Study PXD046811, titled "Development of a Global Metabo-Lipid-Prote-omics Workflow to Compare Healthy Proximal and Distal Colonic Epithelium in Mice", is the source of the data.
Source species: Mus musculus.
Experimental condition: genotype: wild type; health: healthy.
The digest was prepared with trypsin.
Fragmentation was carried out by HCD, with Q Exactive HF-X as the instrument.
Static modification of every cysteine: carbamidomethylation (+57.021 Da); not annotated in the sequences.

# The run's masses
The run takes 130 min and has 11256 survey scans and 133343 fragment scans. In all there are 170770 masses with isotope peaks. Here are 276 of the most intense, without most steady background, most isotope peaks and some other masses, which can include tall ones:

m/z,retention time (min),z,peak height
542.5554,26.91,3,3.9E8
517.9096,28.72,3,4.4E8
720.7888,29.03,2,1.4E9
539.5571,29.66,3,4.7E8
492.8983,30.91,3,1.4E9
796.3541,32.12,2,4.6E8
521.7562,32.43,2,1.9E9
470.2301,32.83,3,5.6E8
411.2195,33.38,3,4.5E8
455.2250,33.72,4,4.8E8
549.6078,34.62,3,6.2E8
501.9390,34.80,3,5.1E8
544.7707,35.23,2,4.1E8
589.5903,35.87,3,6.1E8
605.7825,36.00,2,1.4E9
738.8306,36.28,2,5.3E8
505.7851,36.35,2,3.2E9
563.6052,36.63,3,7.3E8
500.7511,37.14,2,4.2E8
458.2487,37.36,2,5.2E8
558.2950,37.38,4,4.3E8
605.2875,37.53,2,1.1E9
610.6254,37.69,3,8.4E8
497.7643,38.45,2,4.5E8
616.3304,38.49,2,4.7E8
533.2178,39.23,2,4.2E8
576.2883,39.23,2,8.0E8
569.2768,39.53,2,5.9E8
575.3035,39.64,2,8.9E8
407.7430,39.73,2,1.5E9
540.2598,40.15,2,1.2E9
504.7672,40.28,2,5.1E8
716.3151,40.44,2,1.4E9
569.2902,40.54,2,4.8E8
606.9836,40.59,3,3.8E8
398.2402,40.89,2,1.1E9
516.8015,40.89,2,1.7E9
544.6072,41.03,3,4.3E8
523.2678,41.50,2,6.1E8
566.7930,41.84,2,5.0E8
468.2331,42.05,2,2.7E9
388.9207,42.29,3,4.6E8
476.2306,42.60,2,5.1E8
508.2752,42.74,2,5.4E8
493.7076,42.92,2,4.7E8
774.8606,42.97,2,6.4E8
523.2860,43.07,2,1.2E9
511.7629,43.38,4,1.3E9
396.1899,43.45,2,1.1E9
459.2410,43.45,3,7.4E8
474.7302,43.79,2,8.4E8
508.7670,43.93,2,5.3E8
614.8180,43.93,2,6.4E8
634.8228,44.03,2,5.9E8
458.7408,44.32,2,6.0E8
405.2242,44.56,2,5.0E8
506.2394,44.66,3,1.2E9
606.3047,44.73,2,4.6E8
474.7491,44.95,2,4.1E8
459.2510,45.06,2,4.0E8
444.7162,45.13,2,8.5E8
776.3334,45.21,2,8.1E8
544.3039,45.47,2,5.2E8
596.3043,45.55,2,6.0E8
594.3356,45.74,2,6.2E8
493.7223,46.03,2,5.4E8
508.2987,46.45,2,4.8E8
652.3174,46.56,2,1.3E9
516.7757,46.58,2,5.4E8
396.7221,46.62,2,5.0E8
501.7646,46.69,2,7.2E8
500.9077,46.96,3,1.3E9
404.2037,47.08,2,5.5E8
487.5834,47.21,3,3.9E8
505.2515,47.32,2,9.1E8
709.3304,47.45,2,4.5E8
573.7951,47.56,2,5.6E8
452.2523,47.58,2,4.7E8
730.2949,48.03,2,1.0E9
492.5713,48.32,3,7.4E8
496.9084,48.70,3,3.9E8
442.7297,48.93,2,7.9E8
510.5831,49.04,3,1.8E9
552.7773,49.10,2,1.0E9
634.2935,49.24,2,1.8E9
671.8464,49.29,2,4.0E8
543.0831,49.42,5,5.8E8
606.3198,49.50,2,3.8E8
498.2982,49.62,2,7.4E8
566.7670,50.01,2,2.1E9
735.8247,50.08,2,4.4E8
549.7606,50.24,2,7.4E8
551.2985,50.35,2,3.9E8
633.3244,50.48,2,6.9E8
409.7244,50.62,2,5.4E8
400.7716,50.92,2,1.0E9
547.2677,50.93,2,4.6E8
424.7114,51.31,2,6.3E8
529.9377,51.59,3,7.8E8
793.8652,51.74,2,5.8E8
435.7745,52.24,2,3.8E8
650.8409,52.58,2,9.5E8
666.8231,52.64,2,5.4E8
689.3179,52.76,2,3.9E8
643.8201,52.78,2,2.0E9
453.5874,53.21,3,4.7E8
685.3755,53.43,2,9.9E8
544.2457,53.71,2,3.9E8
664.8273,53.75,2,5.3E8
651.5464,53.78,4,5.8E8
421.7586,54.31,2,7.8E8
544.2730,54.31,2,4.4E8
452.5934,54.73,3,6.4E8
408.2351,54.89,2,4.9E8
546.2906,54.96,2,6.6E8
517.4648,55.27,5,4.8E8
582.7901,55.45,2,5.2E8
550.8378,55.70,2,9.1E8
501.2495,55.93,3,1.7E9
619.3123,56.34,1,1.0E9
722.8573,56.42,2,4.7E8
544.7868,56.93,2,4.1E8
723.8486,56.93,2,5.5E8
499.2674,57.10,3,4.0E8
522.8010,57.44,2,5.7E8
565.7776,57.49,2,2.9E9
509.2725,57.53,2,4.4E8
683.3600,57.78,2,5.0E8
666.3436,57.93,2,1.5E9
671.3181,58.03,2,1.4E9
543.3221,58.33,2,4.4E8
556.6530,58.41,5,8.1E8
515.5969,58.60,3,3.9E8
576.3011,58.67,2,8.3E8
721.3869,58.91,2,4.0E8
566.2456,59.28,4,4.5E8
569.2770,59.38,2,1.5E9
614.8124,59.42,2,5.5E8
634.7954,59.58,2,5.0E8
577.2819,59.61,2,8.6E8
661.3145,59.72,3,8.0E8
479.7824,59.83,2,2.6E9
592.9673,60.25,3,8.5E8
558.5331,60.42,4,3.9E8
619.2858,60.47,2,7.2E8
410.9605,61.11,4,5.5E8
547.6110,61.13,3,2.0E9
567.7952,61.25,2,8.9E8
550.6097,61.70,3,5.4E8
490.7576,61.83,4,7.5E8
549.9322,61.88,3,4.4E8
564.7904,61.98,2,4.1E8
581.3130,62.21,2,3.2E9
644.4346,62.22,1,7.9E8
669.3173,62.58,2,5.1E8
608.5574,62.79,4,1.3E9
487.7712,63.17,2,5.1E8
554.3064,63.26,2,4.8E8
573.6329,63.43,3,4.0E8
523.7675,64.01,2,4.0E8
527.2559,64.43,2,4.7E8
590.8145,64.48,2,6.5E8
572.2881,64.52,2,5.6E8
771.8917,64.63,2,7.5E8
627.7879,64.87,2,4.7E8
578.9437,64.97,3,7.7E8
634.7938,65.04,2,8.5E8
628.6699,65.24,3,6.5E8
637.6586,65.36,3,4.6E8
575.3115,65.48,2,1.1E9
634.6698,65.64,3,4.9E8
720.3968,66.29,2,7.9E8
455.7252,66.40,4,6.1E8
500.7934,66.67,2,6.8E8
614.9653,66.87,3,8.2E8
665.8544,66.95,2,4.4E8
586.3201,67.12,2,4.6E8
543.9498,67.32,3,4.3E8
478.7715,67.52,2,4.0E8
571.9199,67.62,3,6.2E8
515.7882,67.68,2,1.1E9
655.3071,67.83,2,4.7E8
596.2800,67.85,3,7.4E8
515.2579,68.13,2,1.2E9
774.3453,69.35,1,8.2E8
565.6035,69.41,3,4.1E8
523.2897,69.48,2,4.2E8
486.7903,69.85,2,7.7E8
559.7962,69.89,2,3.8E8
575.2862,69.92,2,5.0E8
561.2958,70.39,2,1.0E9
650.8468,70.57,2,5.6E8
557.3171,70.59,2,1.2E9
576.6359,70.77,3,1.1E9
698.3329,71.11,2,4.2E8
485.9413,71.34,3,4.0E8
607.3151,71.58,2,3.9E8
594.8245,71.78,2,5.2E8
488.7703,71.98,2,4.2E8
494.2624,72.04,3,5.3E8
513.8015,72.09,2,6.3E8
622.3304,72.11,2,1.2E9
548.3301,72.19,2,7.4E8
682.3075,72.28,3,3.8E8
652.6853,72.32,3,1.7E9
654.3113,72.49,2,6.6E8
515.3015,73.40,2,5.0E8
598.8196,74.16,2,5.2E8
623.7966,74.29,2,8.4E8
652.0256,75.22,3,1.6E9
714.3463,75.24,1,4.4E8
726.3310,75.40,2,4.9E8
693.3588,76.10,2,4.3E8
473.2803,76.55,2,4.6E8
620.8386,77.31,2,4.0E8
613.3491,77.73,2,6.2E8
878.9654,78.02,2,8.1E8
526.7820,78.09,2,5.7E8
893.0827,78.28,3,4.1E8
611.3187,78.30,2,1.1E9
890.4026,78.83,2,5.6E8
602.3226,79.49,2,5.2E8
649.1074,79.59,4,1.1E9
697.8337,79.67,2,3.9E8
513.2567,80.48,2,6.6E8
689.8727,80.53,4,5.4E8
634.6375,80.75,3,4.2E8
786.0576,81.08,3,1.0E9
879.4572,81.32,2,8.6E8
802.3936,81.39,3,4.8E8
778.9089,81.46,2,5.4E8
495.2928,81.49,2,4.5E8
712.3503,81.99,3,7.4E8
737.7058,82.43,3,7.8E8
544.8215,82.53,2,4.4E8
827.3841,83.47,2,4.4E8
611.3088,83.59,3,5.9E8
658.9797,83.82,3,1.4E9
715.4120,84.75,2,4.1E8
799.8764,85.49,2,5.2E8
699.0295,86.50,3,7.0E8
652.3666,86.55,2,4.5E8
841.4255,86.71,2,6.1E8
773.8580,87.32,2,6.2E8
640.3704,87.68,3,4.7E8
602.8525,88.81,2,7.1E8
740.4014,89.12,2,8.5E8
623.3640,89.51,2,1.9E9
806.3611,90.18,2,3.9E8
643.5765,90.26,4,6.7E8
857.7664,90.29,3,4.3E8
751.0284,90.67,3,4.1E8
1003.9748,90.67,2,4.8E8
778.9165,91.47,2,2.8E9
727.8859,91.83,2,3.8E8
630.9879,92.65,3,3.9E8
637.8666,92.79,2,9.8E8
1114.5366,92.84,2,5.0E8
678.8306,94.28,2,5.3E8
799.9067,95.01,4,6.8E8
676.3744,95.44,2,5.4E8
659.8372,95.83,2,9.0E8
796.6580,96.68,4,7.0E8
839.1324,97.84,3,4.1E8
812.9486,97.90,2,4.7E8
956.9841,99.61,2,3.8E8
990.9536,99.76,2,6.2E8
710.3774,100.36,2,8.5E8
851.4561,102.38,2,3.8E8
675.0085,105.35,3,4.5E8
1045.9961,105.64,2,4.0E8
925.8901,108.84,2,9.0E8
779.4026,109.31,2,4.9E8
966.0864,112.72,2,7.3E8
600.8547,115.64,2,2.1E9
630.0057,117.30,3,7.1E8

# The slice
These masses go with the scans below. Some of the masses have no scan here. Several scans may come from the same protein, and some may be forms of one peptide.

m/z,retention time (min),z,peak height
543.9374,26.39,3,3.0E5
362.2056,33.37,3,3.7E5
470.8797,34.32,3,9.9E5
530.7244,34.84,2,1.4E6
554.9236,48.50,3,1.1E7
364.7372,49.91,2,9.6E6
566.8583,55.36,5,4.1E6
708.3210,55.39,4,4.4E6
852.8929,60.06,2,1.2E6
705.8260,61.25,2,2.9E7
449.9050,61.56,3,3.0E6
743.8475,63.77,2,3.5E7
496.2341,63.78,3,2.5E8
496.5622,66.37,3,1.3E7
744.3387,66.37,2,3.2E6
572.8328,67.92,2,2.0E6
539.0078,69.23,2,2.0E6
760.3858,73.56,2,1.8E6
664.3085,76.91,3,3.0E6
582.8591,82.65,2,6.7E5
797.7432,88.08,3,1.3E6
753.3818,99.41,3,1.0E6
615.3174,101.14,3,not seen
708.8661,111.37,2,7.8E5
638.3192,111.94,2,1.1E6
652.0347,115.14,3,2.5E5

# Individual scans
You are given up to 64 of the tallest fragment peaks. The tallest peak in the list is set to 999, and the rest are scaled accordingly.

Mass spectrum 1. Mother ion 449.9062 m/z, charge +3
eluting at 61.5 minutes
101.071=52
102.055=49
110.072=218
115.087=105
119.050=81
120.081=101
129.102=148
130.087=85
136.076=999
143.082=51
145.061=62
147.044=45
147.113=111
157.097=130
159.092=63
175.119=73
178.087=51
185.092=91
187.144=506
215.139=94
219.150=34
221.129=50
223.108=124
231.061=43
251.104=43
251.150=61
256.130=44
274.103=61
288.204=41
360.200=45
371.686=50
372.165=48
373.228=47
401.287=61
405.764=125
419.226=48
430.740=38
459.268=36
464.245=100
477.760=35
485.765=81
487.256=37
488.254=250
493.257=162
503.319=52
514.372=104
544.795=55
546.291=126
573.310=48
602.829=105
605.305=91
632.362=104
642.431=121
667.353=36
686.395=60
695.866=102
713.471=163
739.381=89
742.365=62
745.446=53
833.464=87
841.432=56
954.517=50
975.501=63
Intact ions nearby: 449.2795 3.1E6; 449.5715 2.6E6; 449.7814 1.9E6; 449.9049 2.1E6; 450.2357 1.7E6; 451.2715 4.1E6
Call: AAYAHFLNVQGR picked at isotope +1 - 90%
Fragment matches: immonium Y = 136.076, immonium H = 110.072, a2 = 115.087, immonium F = 120.081, y7 = 833.464, y8++ = 485.765, y1 = 175.119, y6 = 686.395, immonium Q = 101.071, b2 = 143.082, int(YAH) = 372.165, y5 = 573.310, y3 = 360.200, y4 = 459.268
Another precursor seems to contribute: SPAQILLR (2+, m/z 449.28): b2 = 185.092, b3 = 256.130, y2 = 288.204, y3 = 401.287, y4 = 514.372, y5 = 642.431, y6 = 713.471

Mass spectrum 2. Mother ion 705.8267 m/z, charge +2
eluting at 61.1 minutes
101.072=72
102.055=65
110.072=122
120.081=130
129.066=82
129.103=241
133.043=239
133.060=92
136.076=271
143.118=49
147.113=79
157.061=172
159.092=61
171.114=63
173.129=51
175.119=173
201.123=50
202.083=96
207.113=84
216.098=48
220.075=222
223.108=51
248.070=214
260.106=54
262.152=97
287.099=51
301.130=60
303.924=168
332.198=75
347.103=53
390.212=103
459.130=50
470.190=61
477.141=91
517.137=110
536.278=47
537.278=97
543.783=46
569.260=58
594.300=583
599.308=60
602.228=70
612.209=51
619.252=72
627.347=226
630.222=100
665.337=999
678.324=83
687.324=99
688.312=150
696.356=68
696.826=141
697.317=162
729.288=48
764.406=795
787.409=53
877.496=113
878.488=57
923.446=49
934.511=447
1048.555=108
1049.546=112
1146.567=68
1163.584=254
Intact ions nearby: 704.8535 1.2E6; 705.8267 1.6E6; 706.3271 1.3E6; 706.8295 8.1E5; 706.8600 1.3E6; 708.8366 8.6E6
Call: CSNN(+0.98)GLVAGFQSR - 85%; else CSN(+0.98)NGLVAGFQSR - 15%
Fragment matches for the first candidate: y6 = 665.337, y7 = 764.406, y5 = 594.300, y9 = 934.511, y11 = 1163.584, a1 = 133.043, a2 = 220.075, b2 = 248.070, y1 = 175.119, precursor-NH3++ = 697.317, precursor-H2O++ = 696.826, immonium F = 120.081, y8 = 877.496, y10 = 1049.546, b5-NH3 = 517.137, y3 = 390.212, b6-NH3 = 630.222, y2 = 262.152, y4 = 537.278, int(SN) = 202.083, b4 = 477.141, int(AG) = 129.066, immonium Q = 101.072, int(GL) = 171.114, int(NN(+0.98)G) = 287.099, b4-H2O = 459.130, int(GL-CO) = 143.118, int(QS) = 216.098, b7-NH3 = 729.288

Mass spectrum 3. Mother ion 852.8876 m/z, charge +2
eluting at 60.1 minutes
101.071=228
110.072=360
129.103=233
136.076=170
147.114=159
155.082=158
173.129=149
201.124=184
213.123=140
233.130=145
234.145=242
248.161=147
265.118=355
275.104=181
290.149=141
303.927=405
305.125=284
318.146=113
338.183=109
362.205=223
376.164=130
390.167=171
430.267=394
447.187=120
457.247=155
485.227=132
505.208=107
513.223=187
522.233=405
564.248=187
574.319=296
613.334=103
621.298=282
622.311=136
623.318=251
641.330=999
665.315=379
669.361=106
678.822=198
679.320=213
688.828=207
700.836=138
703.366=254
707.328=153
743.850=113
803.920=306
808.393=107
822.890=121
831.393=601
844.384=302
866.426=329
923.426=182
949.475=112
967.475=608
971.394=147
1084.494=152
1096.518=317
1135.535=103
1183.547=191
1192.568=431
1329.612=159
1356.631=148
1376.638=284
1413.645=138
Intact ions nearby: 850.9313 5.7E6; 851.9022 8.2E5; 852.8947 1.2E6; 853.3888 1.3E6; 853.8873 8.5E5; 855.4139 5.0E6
Call: (+43.01)-FNAHGDANTIVCNTK - 75%
Fragment matches: y11 = 1192.568, y4 = 522.233, y12++ = 665.315, immonium H = 110.072, precursor-NH3++ = 844.384, b2 = 305.125, y5 = 621.298, y1-H2O = 129.103, y3 = 362.205, b11 = 1183.547, b4 = 513.223, y12 = 1329.612, y1 = 147.114, b10 = 1084.494, y2 = 248.161, b9 = 971.394, y13++ = 700.836, a4 = 485.227, b3 = 376.164, y8 = 949.475, y4-NH3 = 505.208, y10 = 1135.535

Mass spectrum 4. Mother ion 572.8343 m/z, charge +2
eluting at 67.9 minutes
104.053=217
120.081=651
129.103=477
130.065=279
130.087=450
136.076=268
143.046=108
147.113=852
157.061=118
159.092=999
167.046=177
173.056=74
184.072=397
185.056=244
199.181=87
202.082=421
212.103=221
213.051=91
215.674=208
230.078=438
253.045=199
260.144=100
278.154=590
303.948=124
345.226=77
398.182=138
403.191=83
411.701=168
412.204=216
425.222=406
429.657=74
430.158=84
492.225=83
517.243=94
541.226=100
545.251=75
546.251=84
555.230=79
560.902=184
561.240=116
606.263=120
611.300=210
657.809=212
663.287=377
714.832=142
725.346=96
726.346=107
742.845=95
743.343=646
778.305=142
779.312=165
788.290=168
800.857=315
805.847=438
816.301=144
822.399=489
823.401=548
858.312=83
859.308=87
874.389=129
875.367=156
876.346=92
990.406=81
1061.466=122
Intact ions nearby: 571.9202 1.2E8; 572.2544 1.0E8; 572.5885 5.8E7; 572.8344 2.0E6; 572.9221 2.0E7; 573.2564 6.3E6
Call: not identified

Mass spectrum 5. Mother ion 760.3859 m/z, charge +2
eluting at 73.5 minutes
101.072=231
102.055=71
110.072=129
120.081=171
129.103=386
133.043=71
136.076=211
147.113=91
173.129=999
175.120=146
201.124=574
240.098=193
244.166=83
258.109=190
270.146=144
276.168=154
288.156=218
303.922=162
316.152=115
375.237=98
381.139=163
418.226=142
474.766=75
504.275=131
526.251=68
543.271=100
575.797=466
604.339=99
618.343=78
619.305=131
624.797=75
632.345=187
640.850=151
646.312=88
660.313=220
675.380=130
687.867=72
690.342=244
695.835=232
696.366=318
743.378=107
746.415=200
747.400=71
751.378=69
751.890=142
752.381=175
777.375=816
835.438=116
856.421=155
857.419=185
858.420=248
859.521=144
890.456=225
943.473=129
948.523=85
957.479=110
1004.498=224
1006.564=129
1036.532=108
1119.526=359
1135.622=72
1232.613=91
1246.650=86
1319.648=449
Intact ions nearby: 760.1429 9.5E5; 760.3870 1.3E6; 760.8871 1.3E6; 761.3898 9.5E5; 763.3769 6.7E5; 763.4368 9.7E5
Call: TVSLN(+0.98)NLSADEVTR - 98%
Fragment matches: a2 = 173.129, y7 = 777.375, b2 = 201.124, y12 = 1319.648, y10 = 1119.526, y6 = 690.342, y8 = 890.456, y9 = 1004.498, b3 = 288.156, y2 = 276.168, y1 = 175.120, b3-H2O = 270.146, y4 = 504.275, y5 = 619.305, int(SLN(+0.98)) = 316.152, y3 = 375.237, y11 = 1232.613, immonium E = 102.055, precursor-H2O++ = 751.378

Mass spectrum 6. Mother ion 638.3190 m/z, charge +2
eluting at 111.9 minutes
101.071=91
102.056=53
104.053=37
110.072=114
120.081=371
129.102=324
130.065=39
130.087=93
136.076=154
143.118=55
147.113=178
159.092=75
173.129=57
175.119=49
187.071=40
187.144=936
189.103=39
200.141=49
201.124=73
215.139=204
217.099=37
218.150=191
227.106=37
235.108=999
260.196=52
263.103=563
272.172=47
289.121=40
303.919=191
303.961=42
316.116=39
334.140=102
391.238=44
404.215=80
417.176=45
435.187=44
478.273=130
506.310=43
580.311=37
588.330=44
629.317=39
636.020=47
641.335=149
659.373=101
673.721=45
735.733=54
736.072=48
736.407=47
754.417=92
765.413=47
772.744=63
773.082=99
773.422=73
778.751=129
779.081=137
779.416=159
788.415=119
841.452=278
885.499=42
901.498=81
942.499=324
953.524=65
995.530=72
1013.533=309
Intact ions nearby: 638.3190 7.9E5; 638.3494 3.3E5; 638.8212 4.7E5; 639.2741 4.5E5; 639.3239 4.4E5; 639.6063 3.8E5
Call: unassigned

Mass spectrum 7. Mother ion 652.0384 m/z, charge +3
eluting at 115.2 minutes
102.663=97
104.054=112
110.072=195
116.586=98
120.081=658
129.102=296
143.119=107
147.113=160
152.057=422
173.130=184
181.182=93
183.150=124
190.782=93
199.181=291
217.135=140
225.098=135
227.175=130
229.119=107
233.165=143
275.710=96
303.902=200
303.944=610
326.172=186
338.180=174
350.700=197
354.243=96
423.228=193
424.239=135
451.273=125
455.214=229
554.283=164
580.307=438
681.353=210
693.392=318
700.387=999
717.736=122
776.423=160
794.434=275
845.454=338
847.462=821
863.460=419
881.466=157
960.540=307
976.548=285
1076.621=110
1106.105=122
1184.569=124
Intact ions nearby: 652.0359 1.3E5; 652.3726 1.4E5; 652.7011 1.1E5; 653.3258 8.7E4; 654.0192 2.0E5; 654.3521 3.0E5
Call: SHILELTSIIFPIDEVK - 99%
Fragment matches: y6 = 700.387, y7 = 847.462, immonium F = 120.081, b5 = 580.307, b8-H2O = 863.460, b6 = 693.392, y8 = 960.540, y1-H2O = 129.102, int(IL-CO) = 199.181, b9-H2O = 976.548, b7 = 794.434, int(PIDE) = 455.214, y6++ = 350.700, immonium H = 110.072, int(PID) = 326.172, b3 = 338.180, int(PIDEV) = 554.283, y1 = 147.113, b7-H2O = 776.423, b8 = 881.466, b4-H2O++ = 217.135, b2 = 225.098, y7++ = 424.239, int(IL) = 227.175, b4 = 451.273, int(ID) = 229.119

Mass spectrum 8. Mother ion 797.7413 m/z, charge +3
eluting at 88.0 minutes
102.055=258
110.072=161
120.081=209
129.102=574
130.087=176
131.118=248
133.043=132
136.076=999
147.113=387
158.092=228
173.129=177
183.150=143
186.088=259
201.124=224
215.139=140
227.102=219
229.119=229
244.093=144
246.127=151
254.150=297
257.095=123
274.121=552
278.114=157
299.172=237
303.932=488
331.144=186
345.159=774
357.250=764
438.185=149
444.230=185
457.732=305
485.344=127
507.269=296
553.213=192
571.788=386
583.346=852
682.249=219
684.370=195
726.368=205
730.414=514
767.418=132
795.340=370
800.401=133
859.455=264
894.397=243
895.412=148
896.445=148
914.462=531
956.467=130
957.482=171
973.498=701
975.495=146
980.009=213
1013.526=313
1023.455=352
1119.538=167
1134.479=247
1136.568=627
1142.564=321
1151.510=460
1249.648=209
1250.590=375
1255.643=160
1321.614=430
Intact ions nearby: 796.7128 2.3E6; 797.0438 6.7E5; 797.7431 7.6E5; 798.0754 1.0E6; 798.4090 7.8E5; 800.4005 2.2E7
Call: NALKQETEVELYNEFPEPIK - 99%
Fragment matches: immonium Y = 136.076, y5 = 583.346, y3 = 357.250, y8 = 973.498, y9 = 1136.568, y1-H2O = 129.102, b8 = 914.462, y6 = 730.414, y1 = 147.113, b10++ = 571.788, b10 = 1142.564, b9 = 1013.526, b8++ = 457.732, b9++ = 507.269, y7 = 859.455, b2 = 186.088, immonium E = 102.055, b3 = 299.172, int(EV) = 229.119, a2 = 158.092, int(EV-CO) = 201.124, int(PE) = 227.102, y10 = 1249.648, immonium F = 120.081, b6 = 684.370, y1-NH3 = 130.087, y9-NH3 = 1119.538, b11 = 1255.643, int(YN) = 278.114, b8-H2O = 896.445, int(NE) = 244.093, y8-NH3 = 956.467

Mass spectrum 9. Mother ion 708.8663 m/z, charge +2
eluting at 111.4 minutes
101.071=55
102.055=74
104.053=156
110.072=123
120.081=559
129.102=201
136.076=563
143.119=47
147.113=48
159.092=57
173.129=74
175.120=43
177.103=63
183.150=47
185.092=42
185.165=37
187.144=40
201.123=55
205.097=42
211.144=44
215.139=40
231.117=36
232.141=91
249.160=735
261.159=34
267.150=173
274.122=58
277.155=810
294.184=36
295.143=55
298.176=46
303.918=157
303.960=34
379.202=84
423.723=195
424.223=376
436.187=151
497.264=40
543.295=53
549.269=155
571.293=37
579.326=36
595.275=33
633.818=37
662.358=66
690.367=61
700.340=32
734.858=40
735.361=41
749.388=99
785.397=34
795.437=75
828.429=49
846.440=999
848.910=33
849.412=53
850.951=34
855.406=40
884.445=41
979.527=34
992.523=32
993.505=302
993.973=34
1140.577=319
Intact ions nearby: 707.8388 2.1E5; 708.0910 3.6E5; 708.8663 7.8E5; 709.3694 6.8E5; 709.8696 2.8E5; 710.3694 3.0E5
Call: YLFFPSILCEK - 99%
Fragment matches: y7 = 846.440, b2 = 277.155, a2 = 249.160, immonium Y = 136.076, immonium F = 120.081, b3 = 424.223, y9 = 1140.577, y8 = 993.505, y1-H2O = 129.102, y7++ = 423.723, int(FF-CO) = 267.150, y4 = 549.269, y3 = 436.187, y6 = 749.388, immonium E = 102.055, int(SI-CO) = 173.129, y5 = 662.358, int(LC) = 274.122, int(SI) = 201.123, int(FF) = 295.143, a4 = 543.295, y7-H2O = 828.429, y1 = 147.113, int(PSI) = 298.176, int(PS) = 185.092, b4 = 571.293, int(LF) = 261.159

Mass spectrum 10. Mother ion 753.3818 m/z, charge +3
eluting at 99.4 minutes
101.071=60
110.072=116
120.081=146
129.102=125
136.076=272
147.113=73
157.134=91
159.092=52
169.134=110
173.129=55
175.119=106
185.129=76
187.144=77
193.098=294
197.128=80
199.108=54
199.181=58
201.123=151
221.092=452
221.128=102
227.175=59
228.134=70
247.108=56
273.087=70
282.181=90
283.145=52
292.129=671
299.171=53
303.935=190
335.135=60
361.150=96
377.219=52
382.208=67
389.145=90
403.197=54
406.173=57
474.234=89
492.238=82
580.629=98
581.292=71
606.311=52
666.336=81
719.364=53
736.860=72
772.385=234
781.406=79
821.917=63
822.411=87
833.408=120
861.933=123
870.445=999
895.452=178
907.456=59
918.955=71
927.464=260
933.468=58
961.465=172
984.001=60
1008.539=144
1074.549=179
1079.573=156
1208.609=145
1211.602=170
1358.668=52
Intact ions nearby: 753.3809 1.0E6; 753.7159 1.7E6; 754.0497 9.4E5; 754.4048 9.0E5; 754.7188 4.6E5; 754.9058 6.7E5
Call: GYALNPVANFHLQNGAVMWR - 99%
Fragment matches: y15++ = 870.445, b3 = 292.129, b2 = 221.092, a2 = 193.098, immonium Y = 136.076, y16++ = 927.464, y13++ = 772.385, y9 = 1074.549, y8 = 961.465, y10 = 1211.602, immonium F = 120.081, y15-NH3++ = 861.933, y7 = 833.408, immonium H = 110.072, int(PV-CO) = 169.134, y1 = 175.119, int(AL-CO) = 157.134, y3 = 492.238, int(PVANFH) = 666.336, int(PV) = 197.128, int(AL) = 185.129, y12++ = 736.860, y16-NH3++ = 918.955, int(LN) = 228.134, int(NPVA) = 382.208, y14++ = 821.917, immonium Q = 101.071, y17++ = 984.001, y6 = 719.364, int(ALN) = 299.171, immonium W = 159.092, y10++ = 606.311, y11 = 1358.668

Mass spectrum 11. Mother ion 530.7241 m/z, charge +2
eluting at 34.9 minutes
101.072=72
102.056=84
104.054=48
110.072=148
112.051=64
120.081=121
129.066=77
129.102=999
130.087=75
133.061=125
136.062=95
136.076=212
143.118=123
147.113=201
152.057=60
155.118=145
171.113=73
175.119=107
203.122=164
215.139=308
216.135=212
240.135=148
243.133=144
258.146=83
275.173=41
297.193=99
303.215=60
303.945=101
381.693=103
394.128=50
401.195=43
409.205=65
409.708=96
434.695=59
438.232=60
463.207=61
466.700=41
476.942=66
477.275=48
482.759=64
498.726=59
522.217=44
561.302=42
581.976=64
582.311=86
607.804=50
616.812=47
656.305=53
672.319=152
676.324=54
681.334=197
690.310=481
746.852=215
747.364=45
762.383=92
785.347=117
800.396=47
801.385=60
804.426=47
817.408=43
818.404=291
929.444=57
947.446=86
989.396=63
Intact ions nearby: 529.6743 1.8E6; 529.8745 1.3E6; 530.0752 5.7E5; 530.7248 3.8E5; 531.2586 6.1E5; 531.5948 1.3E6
Call: AGM(+15.99)EW(+31.99)YQK - 75%
Fragment matches: y1-H2O = 129.102, immonium Y = 136.076, y1 = 147.113, y5 = 785.347, immonium E = 102.056, y2-NH3 = 258.146, b2 = 129.066, y1-NH3 = 130.087, a2 = 101.072, y7 = 989.396, y3 = 438.232, y6-CH4SO++ = 434.695, precursor-CH4SO++ = 498.726, y4 = 656.305, immonium M = 104.054, precursor-NH3++ = 522.217, y2 = 275.173, y6++ = 466.700

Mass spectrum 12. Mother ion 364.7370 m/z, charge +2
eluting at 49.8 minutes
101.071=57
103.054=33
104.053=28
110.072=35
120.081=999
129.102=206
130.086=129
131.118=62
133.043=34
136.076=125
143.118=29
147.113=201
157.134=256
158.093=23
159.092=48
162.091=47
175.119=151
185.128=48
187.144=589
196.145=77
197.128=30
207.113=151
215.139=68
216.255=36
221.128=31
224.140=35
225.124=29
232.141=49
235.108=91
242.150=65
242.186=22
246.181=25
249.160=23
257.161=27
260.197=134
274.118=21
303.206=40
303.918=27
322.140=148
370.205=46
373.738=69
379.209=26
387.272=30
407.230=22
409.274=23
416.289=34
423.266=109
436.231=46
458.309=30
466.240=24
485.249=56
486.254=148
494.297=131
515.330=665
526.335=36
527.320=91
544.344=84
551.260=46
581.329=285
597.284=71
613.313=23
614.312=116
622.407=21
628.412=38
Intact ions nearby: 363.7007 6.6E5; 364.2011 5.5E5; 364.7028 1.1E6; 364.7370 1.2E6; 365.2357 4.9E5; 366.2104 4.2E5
Call: AIQIGVK - 90%
Fragment matches: a2 = 157.134, y1-H2O = 129.102, y1 = 147.113, y1-NH3 = 130.086, y5-NH3 = 527.320, y5 = 544.344, immonium Q = 101.071, b2 = 185.128, y3 = 303.206, y4 = 416.289, y2 = 246.181

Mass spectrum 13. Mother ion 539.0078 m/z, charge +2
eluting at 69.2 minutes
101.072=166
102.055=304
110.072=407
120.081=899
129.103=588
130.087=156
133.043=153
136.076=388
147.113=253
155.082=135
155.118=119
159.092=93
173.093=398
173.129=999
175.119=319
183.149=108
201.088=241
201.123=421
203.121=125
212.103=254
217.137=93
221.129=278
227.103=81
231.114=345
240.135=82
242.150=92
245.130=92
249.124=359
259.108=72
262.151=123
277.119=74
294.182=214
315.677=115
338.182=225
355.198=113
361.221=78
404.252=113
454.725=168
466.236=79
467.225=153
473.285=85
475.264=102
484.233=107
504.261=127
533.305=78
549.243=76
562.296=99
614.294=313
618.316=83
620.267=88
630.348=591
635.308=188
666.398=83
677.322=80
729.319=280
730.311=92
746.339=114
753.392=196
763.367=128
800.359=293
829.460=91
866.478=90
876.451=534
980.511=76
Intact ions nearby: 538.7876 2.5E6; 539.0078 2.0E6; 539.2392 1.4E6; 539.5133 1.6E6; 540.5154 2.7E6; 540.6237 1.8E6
Call: no confident match

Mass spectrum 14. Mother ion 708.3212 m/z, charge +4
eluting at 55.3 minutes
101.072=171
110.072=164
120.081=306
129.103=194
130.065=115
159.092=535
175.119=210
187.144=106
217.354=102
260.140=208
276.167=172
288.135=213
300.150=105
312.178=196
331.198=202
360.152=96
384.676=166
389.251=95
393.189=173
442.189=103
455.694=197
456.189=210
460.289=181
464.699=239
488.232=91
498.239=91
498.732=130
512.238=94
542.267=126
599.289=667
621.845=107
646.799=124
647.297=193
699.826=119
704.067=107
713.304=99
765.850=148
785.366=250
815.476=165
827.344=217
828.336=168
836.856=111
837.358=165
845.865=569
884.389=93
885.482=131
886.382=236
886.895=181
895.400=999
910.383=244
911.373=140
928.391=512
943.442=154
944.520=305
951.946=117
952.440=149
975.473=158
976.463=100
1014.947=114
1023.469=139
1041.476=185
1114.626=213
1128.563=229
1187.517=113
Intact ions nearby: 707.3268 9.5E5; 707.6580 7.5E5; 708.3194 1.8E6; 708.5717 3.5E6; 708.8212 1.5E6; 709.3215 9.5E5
Call: FNAHGDANTIVCNTKEDGTWGTEHR - 99%
Fragment matches: y15++ = 895.400, y5 = 599.289, y14++ = 845.865, immonium W = 159.092, b9 = 928.391, immonium F = 120.081, y6 = 785.366, b9-H2O = 910.383, b9++ = 464.699, b8 = 827.344, int(TW) = 288.135, y1 = 175.119, b9-NH3++ = 456.189, int(TW-CO) = 260.140, b9-H2O++ = 455.694, y2 = 312.178, b10 = 1041.476, b16++ = 886.895, y6++ = 393.189, y6-NH3++ = 384.676, y14-NH3++ = 837.358, immonium H = 110.072, y8 = 943.442, y16++ iso1 = 952.440, y13++ = 765.850, b9-NH3 = 911.373, y4 = 542.267, y12-H2O++ = 699.826, y16++ = 951.946, b19-NH3++ = 1014.947, y10 = 1187.517, y14-H2O++ = 836.856, precursor-NH3++++ = 704.067, y5++ = 300.150, b7 = 713.304, b10-H2O++ = 512.238

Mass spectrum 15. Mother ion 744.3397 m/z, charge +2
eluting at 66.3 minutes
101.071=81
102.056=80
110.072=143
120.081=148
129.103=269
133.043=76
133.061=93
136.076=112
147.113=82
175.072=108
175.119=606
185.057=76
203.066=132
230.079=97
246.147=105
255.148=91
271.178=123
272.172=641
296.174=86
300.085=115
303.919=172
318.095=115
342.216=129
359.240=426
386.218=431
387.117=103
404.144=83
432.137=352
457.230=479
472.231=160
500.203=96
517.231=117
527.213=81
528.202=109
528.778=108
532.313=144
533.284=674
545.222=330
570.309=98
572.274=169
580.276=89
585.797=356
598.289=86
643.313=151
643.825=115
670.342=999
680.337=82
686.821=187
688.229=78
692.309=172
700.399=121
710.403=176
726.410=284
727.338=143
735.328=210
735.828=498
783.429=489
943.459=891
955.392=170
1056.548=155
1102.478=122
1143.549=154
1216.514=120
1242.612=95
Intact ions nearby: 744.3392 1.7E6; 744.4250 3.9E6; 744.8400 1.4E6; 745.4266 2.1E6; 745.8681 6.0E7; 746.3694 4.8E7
Call: DSN(+0.98)NLCLHFNPR - 99%
Fragment matches: y5 = 670.342, y7 = 943.459, y4 = 533.284, y2 = 272.172, y1 = 175.119, precursor-NH3++ = 735.828, y6 = 783.429, y3 = 386.218, y9++ = 585.797, b4 = 432.137, b5 = 545.222, precursor-H2O++ = 735.328, y11++ = 686.821, b8 = 955.392, y7++ = 472.231, y8 = 1056.548, y10++ = 643.313, immonium F = 120.081, immonium H = 110.072, b2 = 203.066, b9 = 1102.478, b10 = 1216.514, b3-H2O = 300.085, b3 = 318.095, b5-NH3 = 528.202, a2 = 175.072, y8++ = 528.778, int(N(+0.98)N) = 230.079, y2-NH3 = 255.148, a4 = 404.144, b5-H2O = 527.213, b6-NH3 = 688.229, immonium C(cam) = 133.043, b2-H2O = 185.057

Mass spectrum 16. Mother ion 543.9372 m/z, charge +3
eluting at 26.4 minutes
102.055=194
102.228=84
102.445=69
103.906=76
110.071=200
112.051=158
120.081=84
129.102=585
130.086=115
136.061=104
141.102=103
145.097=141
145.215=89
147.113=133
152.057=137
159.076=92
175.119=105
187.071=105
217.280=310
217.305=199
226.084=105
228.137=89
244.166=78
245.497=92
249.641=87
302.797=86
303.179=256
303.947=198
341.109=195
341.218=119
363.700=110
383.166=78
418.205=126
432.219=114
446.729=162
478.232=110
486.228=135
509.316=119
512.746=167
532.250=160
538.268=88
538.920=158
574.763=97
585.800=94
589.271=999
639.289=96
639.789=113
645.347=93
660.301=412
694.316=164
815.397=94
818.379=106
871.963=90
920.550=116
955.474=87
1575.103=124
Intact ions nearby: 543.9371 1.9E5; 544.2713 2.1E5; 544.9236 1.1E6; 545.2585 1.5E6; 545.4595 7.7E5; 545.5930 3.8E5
Call: (-17.03)-QNDAQVKPSSHNPPK - 99%
Fragment matches: y1-H2O = 129.102, immonium H = 110.071, b3 = 341.109, y1 = 147.113, y3 = 341.218, y1-NH3 = 130.086, y8++ = 432.219, b2 = 226.084, precursor++ = 815.397, y12++ = 645.347, y4++ = 228.137, precursor-NH3+++ = 538.268, y2 = 244.166

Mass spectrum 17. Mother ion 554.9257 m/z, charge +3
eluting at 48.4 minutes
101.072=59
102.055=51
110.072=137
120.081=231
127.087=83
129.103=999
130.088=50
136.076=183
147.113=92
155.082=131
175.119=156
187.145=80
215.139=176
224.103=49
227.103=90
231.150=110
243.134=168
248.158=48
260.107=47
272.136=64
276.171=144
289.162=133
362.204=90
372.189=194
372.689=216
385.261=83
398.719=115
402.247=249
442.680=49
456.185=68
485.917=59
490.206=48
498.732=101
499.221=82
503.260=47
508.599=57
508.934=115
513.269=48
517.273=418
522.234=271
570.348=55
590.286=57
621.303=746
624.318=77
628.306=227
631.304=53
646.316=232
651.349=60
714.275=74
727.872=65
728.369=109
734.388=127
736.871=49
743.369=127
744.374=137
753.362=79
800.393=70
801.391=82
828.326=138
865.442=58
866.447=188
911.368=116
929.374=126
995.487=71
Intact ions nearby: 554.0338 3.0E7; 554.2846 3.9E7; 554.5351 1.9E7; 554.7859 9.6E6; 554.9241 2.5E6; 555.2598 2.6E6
Call: FN(+0.98)AHGDANTIVCNTK - 75%; else FNAHGDAN(+0.98)TIVCNTK - 20%
Fragment matches for the first candidate: y1-H2O = 129.103, y5 = 621.303, y4 = 522.234, immonium F = 120.081, b8 = 828.326, immonium H = 110.072, y6 = 734.388, b9 = 929.374, b9-H2O = 911.368, y1 = 147.113, y3 = 362.204, b7 = 714.275, b9-H2O++ = 456.185, y1-NH3 = 130.088, y2 = 248.158

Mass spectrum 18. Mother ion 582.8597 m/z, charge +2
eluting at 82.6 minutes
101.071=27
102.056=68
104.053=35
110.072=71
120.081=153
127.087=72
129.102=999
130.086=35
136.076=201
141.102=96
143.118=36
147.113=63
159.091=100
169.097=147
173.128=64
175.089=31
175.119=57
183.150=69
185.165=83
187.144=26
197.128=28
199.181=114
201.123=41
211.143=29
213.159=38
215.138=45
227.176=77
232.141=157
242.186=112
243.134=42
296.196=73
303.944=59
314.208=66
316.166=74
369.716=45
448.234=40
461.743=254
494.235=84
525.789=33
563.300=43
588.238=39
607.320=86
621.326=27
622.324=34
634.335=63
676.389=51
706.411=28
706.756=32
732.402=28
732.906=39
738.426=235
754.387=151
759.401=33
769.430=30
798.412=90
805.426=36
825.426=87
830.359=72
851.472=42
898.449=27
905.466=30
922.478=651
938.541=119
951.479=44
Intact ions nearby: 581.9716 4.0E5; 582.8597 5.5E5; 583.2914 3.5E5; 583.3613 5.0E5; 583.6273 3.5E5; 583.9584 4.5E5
Call: LLSLPIQQPR - 35%
Fragment matches: y6 = 738.426, y8 = 938.541, a2 = 199.181, b2 = 227.176, b3-H2O = 296.196, b3 = 314.208, y1 = 175.119, y6++ = 369.716, immonium Q = 101.071

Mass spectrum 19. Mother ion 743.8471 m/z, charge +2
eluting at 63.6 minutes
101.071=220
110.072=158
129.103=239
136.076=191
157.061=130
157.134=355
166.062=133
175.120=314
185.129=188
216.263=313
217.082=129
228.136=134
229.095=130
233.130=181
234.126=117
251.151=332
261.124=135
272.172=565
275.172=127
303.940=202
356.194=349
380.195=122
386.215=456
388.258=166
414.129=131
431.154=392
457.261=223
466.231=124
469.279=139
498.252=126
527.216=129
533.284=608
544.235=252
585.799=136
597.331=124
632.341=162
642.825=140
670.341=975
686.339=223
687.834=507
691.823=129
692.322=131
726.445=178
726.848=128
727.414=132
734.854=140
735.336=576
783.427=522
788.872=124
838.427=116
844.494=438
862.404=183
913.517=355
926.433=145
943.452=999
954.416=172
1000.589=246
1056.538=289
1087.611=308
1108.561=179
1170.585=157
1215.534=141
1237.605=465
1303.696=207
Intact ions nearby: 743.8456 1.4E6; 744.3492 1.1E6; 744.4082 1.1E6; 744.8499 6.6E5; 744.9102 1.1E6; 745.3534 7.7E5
Compared with scan 15, the neutral mass is about 0.99 Da lighter. The peaks in common include scan 15's y2, y3, y4, y5, y6, y7, y8 and y9++. Shifted by that mass, divided by the ion's charge: scan 15's b4 to 431.154, b5 to 544.235, b8 to 954.416, b10 to 1215.534, y10++ to 642.825.
Call: DSNNLCLHFNPR - 99%
Fragment matches: y7 = 943.452, y5 = 670.341, y4 = 533.284, precursor-NH3++ = 735.336, y2 = 272.172, y6 = 783.427, y3 = 386.215, b4 = 431.154, int(LH) = 251.151, y1 = 175.120, y8 = 1056.538, b5 = 544.235, y11++ = 686.339, b8 = 954.416, immonium H = 110.072, y9 = 1170.585, y7-NH3 = 926.433, b10 = 1215.534, precursor-H2O++ = 734.854, y10++ = 642.825, y9++ = 585.799, int(NL) = 228.136, b4-NH3 = 414.129, int(NN) = 229.095, b5-NH3 = 527.216

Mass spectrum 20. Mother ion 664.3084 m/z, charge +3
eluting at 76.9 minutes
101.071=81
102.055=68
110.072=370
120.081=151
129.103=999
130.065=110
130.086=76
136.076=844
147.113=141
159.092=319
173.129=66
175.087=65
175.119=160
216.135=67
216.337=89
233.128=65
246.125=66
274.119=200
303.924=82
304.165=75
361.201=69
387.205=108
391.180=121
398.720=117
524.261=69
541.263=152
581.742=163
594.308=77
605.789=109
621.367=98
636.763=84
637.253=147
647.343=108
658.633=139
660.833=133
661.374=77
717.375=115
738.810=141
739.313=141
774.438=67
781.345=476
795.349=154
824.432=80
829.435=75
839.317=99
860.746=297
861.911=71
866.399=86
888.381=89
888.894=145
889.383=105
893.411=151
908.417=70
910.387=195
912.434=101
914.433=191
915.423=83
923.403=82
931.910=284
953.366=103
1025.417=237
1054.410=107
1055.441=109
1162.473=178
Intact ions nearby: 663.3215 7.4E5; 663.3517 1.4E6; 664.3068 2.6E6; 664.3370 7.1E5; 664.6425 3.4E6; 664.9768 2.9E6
Call: KSWLWQHDEPCYWR - 99%
Fragment matches: immonium Y = 136.076, y5 = 781.345, immonium H = 110.072, immonium W = 159.092, y13++ = 931.910, y7 = 1025.417, int(SW) = 274.119, y6 = 910.387, y8 = 1162.473, y8++ = 581.742, y1 = 175.119, y11++ = 795.349, b8++ = 541.263, y9-NH3++ = 637.253, y10++ iso1 = 739.313, y10++ = 738.810, precursor-NH3+++ = 658.633, y5++ = 391.180, b9++ = 605.789, int(SWL) = 387.205, y12++ = 888.381, y9-H2O++ = 636.763, y13-NH3++ = 923.403, immonium Q = 101.071, b6 = 829.435, y3 = 524.261, y2 = 361.201, immonium E = 102.055, b2 = 216.135, int(SW-CO) = 246.125

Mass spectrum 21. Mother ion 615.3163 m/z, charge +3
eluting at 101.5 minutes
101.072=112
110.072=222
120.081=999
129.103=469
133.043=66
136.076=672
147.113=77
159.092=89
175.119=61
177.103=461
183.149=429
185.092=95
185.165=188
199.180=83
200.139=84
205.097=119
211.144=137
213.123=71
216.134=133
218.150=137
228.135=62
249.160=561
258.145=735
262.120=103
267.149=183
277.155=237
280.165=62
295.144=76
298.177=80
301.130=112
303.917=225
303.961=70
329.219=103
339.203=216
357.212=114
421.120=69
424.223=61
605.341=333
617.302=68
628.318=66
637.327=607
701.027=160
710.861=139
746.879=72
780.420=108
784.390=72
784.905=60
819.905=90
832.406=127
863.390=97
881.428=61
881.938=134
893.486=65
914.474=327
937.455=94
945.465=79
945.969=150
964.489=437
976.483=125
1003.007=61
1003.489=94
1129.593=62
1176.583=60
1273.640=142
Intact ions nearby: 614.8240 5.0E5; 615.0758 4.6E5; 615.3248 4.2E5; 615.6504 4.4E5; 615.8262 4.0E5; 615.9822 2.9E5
Against scan 9, this peptide measures about 427.21 Da heavier. Shared peaks include scan 9's b2, b3 and y1. Shifted by that mass, divided by the ion's charge: that scan's y3 to 863.390 (y7 here), y4 to 976.483 (y8 here), y6 to 1176.583 (y10 here), y7 to 1273.640 (y11 here), y7++ to 637.327 (y11++ here).
Call: YLFFPSILCEKDSPK - 99%
Fragment matches: immonium F = 120.081, immonium Y = 136.076, y11++ = 637.327, a2 = 249.160, y1-H2O = 129.103, b2 = 277.155, y11 = 1273.640, y12++ = 710.861, y8 = 976.483, y7 = 863.390, int(PSI) = 298.177, y1 = 147.113, y13++ = 784.390, y11-H2O++ = 628.318, immonium C(cam) = 133.043, int(PSI-H2O) = 280.165, b3 = 424.223, y10 = 1176.583
Another precursor seems to contribute: SGLVPIQVCEMLSKPSIFHDAK (4+, m/z 614.82): y2 = 218.150, b3 = 258.145, b4 = 357.212, y5 = 617.302, y8 = 914.474, y10 = 1129.593

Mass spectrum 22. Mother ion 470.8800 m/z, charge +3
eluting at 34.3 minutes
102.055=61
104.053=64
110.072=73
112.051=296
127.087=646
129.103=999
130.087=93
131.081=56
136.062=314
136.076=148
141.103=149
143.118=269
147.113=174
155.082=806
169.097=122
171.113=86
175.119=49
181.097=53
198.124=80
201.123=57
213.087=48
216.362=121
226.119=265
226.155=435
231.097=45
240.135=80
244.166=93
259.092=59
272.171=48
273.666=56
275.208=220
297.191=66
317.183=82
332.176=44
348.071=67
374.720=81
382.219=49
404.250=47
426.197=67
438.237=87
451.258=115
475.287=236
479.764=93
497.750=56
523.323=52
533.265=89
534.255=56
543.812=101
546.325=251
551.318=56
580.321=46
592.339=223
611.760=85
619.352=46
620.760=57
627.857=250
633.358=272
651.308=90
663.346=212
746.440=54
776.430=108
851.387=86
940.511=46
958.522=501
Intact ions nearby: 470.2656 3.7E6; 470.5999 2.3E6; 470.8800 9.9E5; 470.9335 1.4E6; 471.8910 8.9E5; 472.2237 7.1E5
Call: AVEEMN(+0.98)GKEMSGK - 30%
Fragment matches: y1-H2O = 129.103, a2 = 143.118, y1 = 147.113, y1-NH3 = 130.087, b2 = 171.113, y8 = 851.387, y11-H2O++ = 611.760, y8++ = 426.197, immonium M = 104.053, immonium E = 102.055, y11++ = 620.760

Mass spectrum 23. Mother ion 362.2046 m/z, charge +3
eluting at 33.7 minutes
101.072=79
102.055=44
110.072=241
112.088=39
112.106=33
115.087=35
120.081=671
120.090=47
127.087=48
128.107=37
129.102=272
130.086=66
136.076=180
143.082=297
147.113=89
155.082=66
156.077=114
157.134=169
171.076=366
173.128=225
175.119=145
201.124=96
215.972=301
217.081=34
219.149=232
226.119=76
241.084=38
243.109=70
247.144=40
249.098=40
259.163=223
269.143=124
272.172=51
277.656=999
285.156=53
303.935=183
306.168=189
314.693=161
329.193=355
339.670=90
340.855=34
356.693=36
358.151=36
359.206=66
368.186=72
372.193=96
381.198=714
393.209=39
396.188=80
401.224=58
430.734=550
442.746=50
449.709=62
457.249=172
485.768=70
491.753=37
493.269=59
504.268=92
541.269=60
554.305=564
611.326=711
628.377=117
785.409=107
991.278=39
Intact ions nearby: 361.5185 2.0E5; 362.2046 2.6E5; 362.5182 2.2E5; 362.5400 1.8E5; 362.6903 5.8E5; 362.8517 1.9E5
Call: not identified

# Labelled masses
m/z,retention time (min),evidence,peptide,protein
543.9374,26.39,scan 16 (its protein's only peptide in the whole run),(-17.03)-QNDAQVKPSSHNPPK,Uhrf2 (rests on one peptide)
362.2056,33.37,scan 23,unknown,-
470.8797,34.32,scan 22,AVEEMN(+0.98)GKEMSGK (only a guess),"Pabpc4, if the peptide is right"
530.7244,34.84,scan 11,AGM(+15.99)EW(+31.99)YQK (uncertain),"Dpt, if the peptide is right"
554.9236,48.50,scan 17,FN(+0.98)AHGDANTIVCNTK (site uncertain),Lgals1
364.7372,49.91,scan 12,AIQIGVK,Tatdn1
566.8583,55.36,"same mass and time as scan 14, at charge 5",FNAHGDANTIVCNTKEDGTWGTEHR,Lgals1
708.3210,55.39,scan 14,FNAHGDANTIVCNTKEDGTWGTEHR,Lgals1
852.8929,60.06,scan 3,(+43.01)-FNAHGDANTIVCNTK (uncertain),"Lgals1, if the peptide is right"
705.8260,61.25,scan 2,CSNN(+0.98)GLVAGFQSR (site uncertain),Dpt
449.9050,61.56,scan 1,AAYAHFLNVQGR picked at isotope +1,-
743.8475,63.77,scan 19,DSNNLCLHFNPR,Lgals1
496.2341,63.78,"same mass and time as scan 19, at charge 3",DSNNLCLHFNPR,Lgals1
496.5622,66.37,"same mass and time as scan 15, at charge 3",DSN(+0.98)NLCLHFNPR,Lgals1
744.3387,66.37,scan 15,DSN(+0.98)NLCLHFNPR,Lgals1
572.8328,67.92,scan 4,unknown,-
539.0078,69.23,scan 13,unknown,-
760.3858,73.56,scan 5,TVSLN(+0.98)NLSADEVTR,Ndufa2
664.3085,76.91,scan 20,KSWLWQHDEPCYWR,Mrps34
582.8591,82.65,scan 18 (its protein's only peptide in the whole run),LLSLPIQQPR (only a guess),"St3gal4, if the peptide is right (rests on one peptide)"
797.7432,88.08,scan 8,NALKQETEVELYNEFPEPIK,Rab7a
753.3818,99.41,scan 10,GYALNPVANFHLQNGAVMWR,Mlycd
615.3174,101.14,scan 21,YLFFPSILCEKDSPK,Pla2g10
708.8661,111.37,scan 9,YLFFPSILCEK,Pla2g10
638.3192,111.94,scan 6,unknown,-
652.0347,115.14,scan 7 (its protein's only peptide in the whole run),SHILELTSIIFPIDEVK,Atg14 (rests on one peptide)

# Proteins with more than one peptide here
- Scans 9 and 21: 2 peptides of Group 10 secretory phospholipase A2 (Pla2g10, Q9QXX3). These scans cover residues 135-149 of its 151 residues.
- Scans 14, 15, 17 and 19: 3 peptides of Galectin-1 (Lgals1, P16045). These scans cover residues 38-74 of its 135 residues. Scan 3 may belong here too.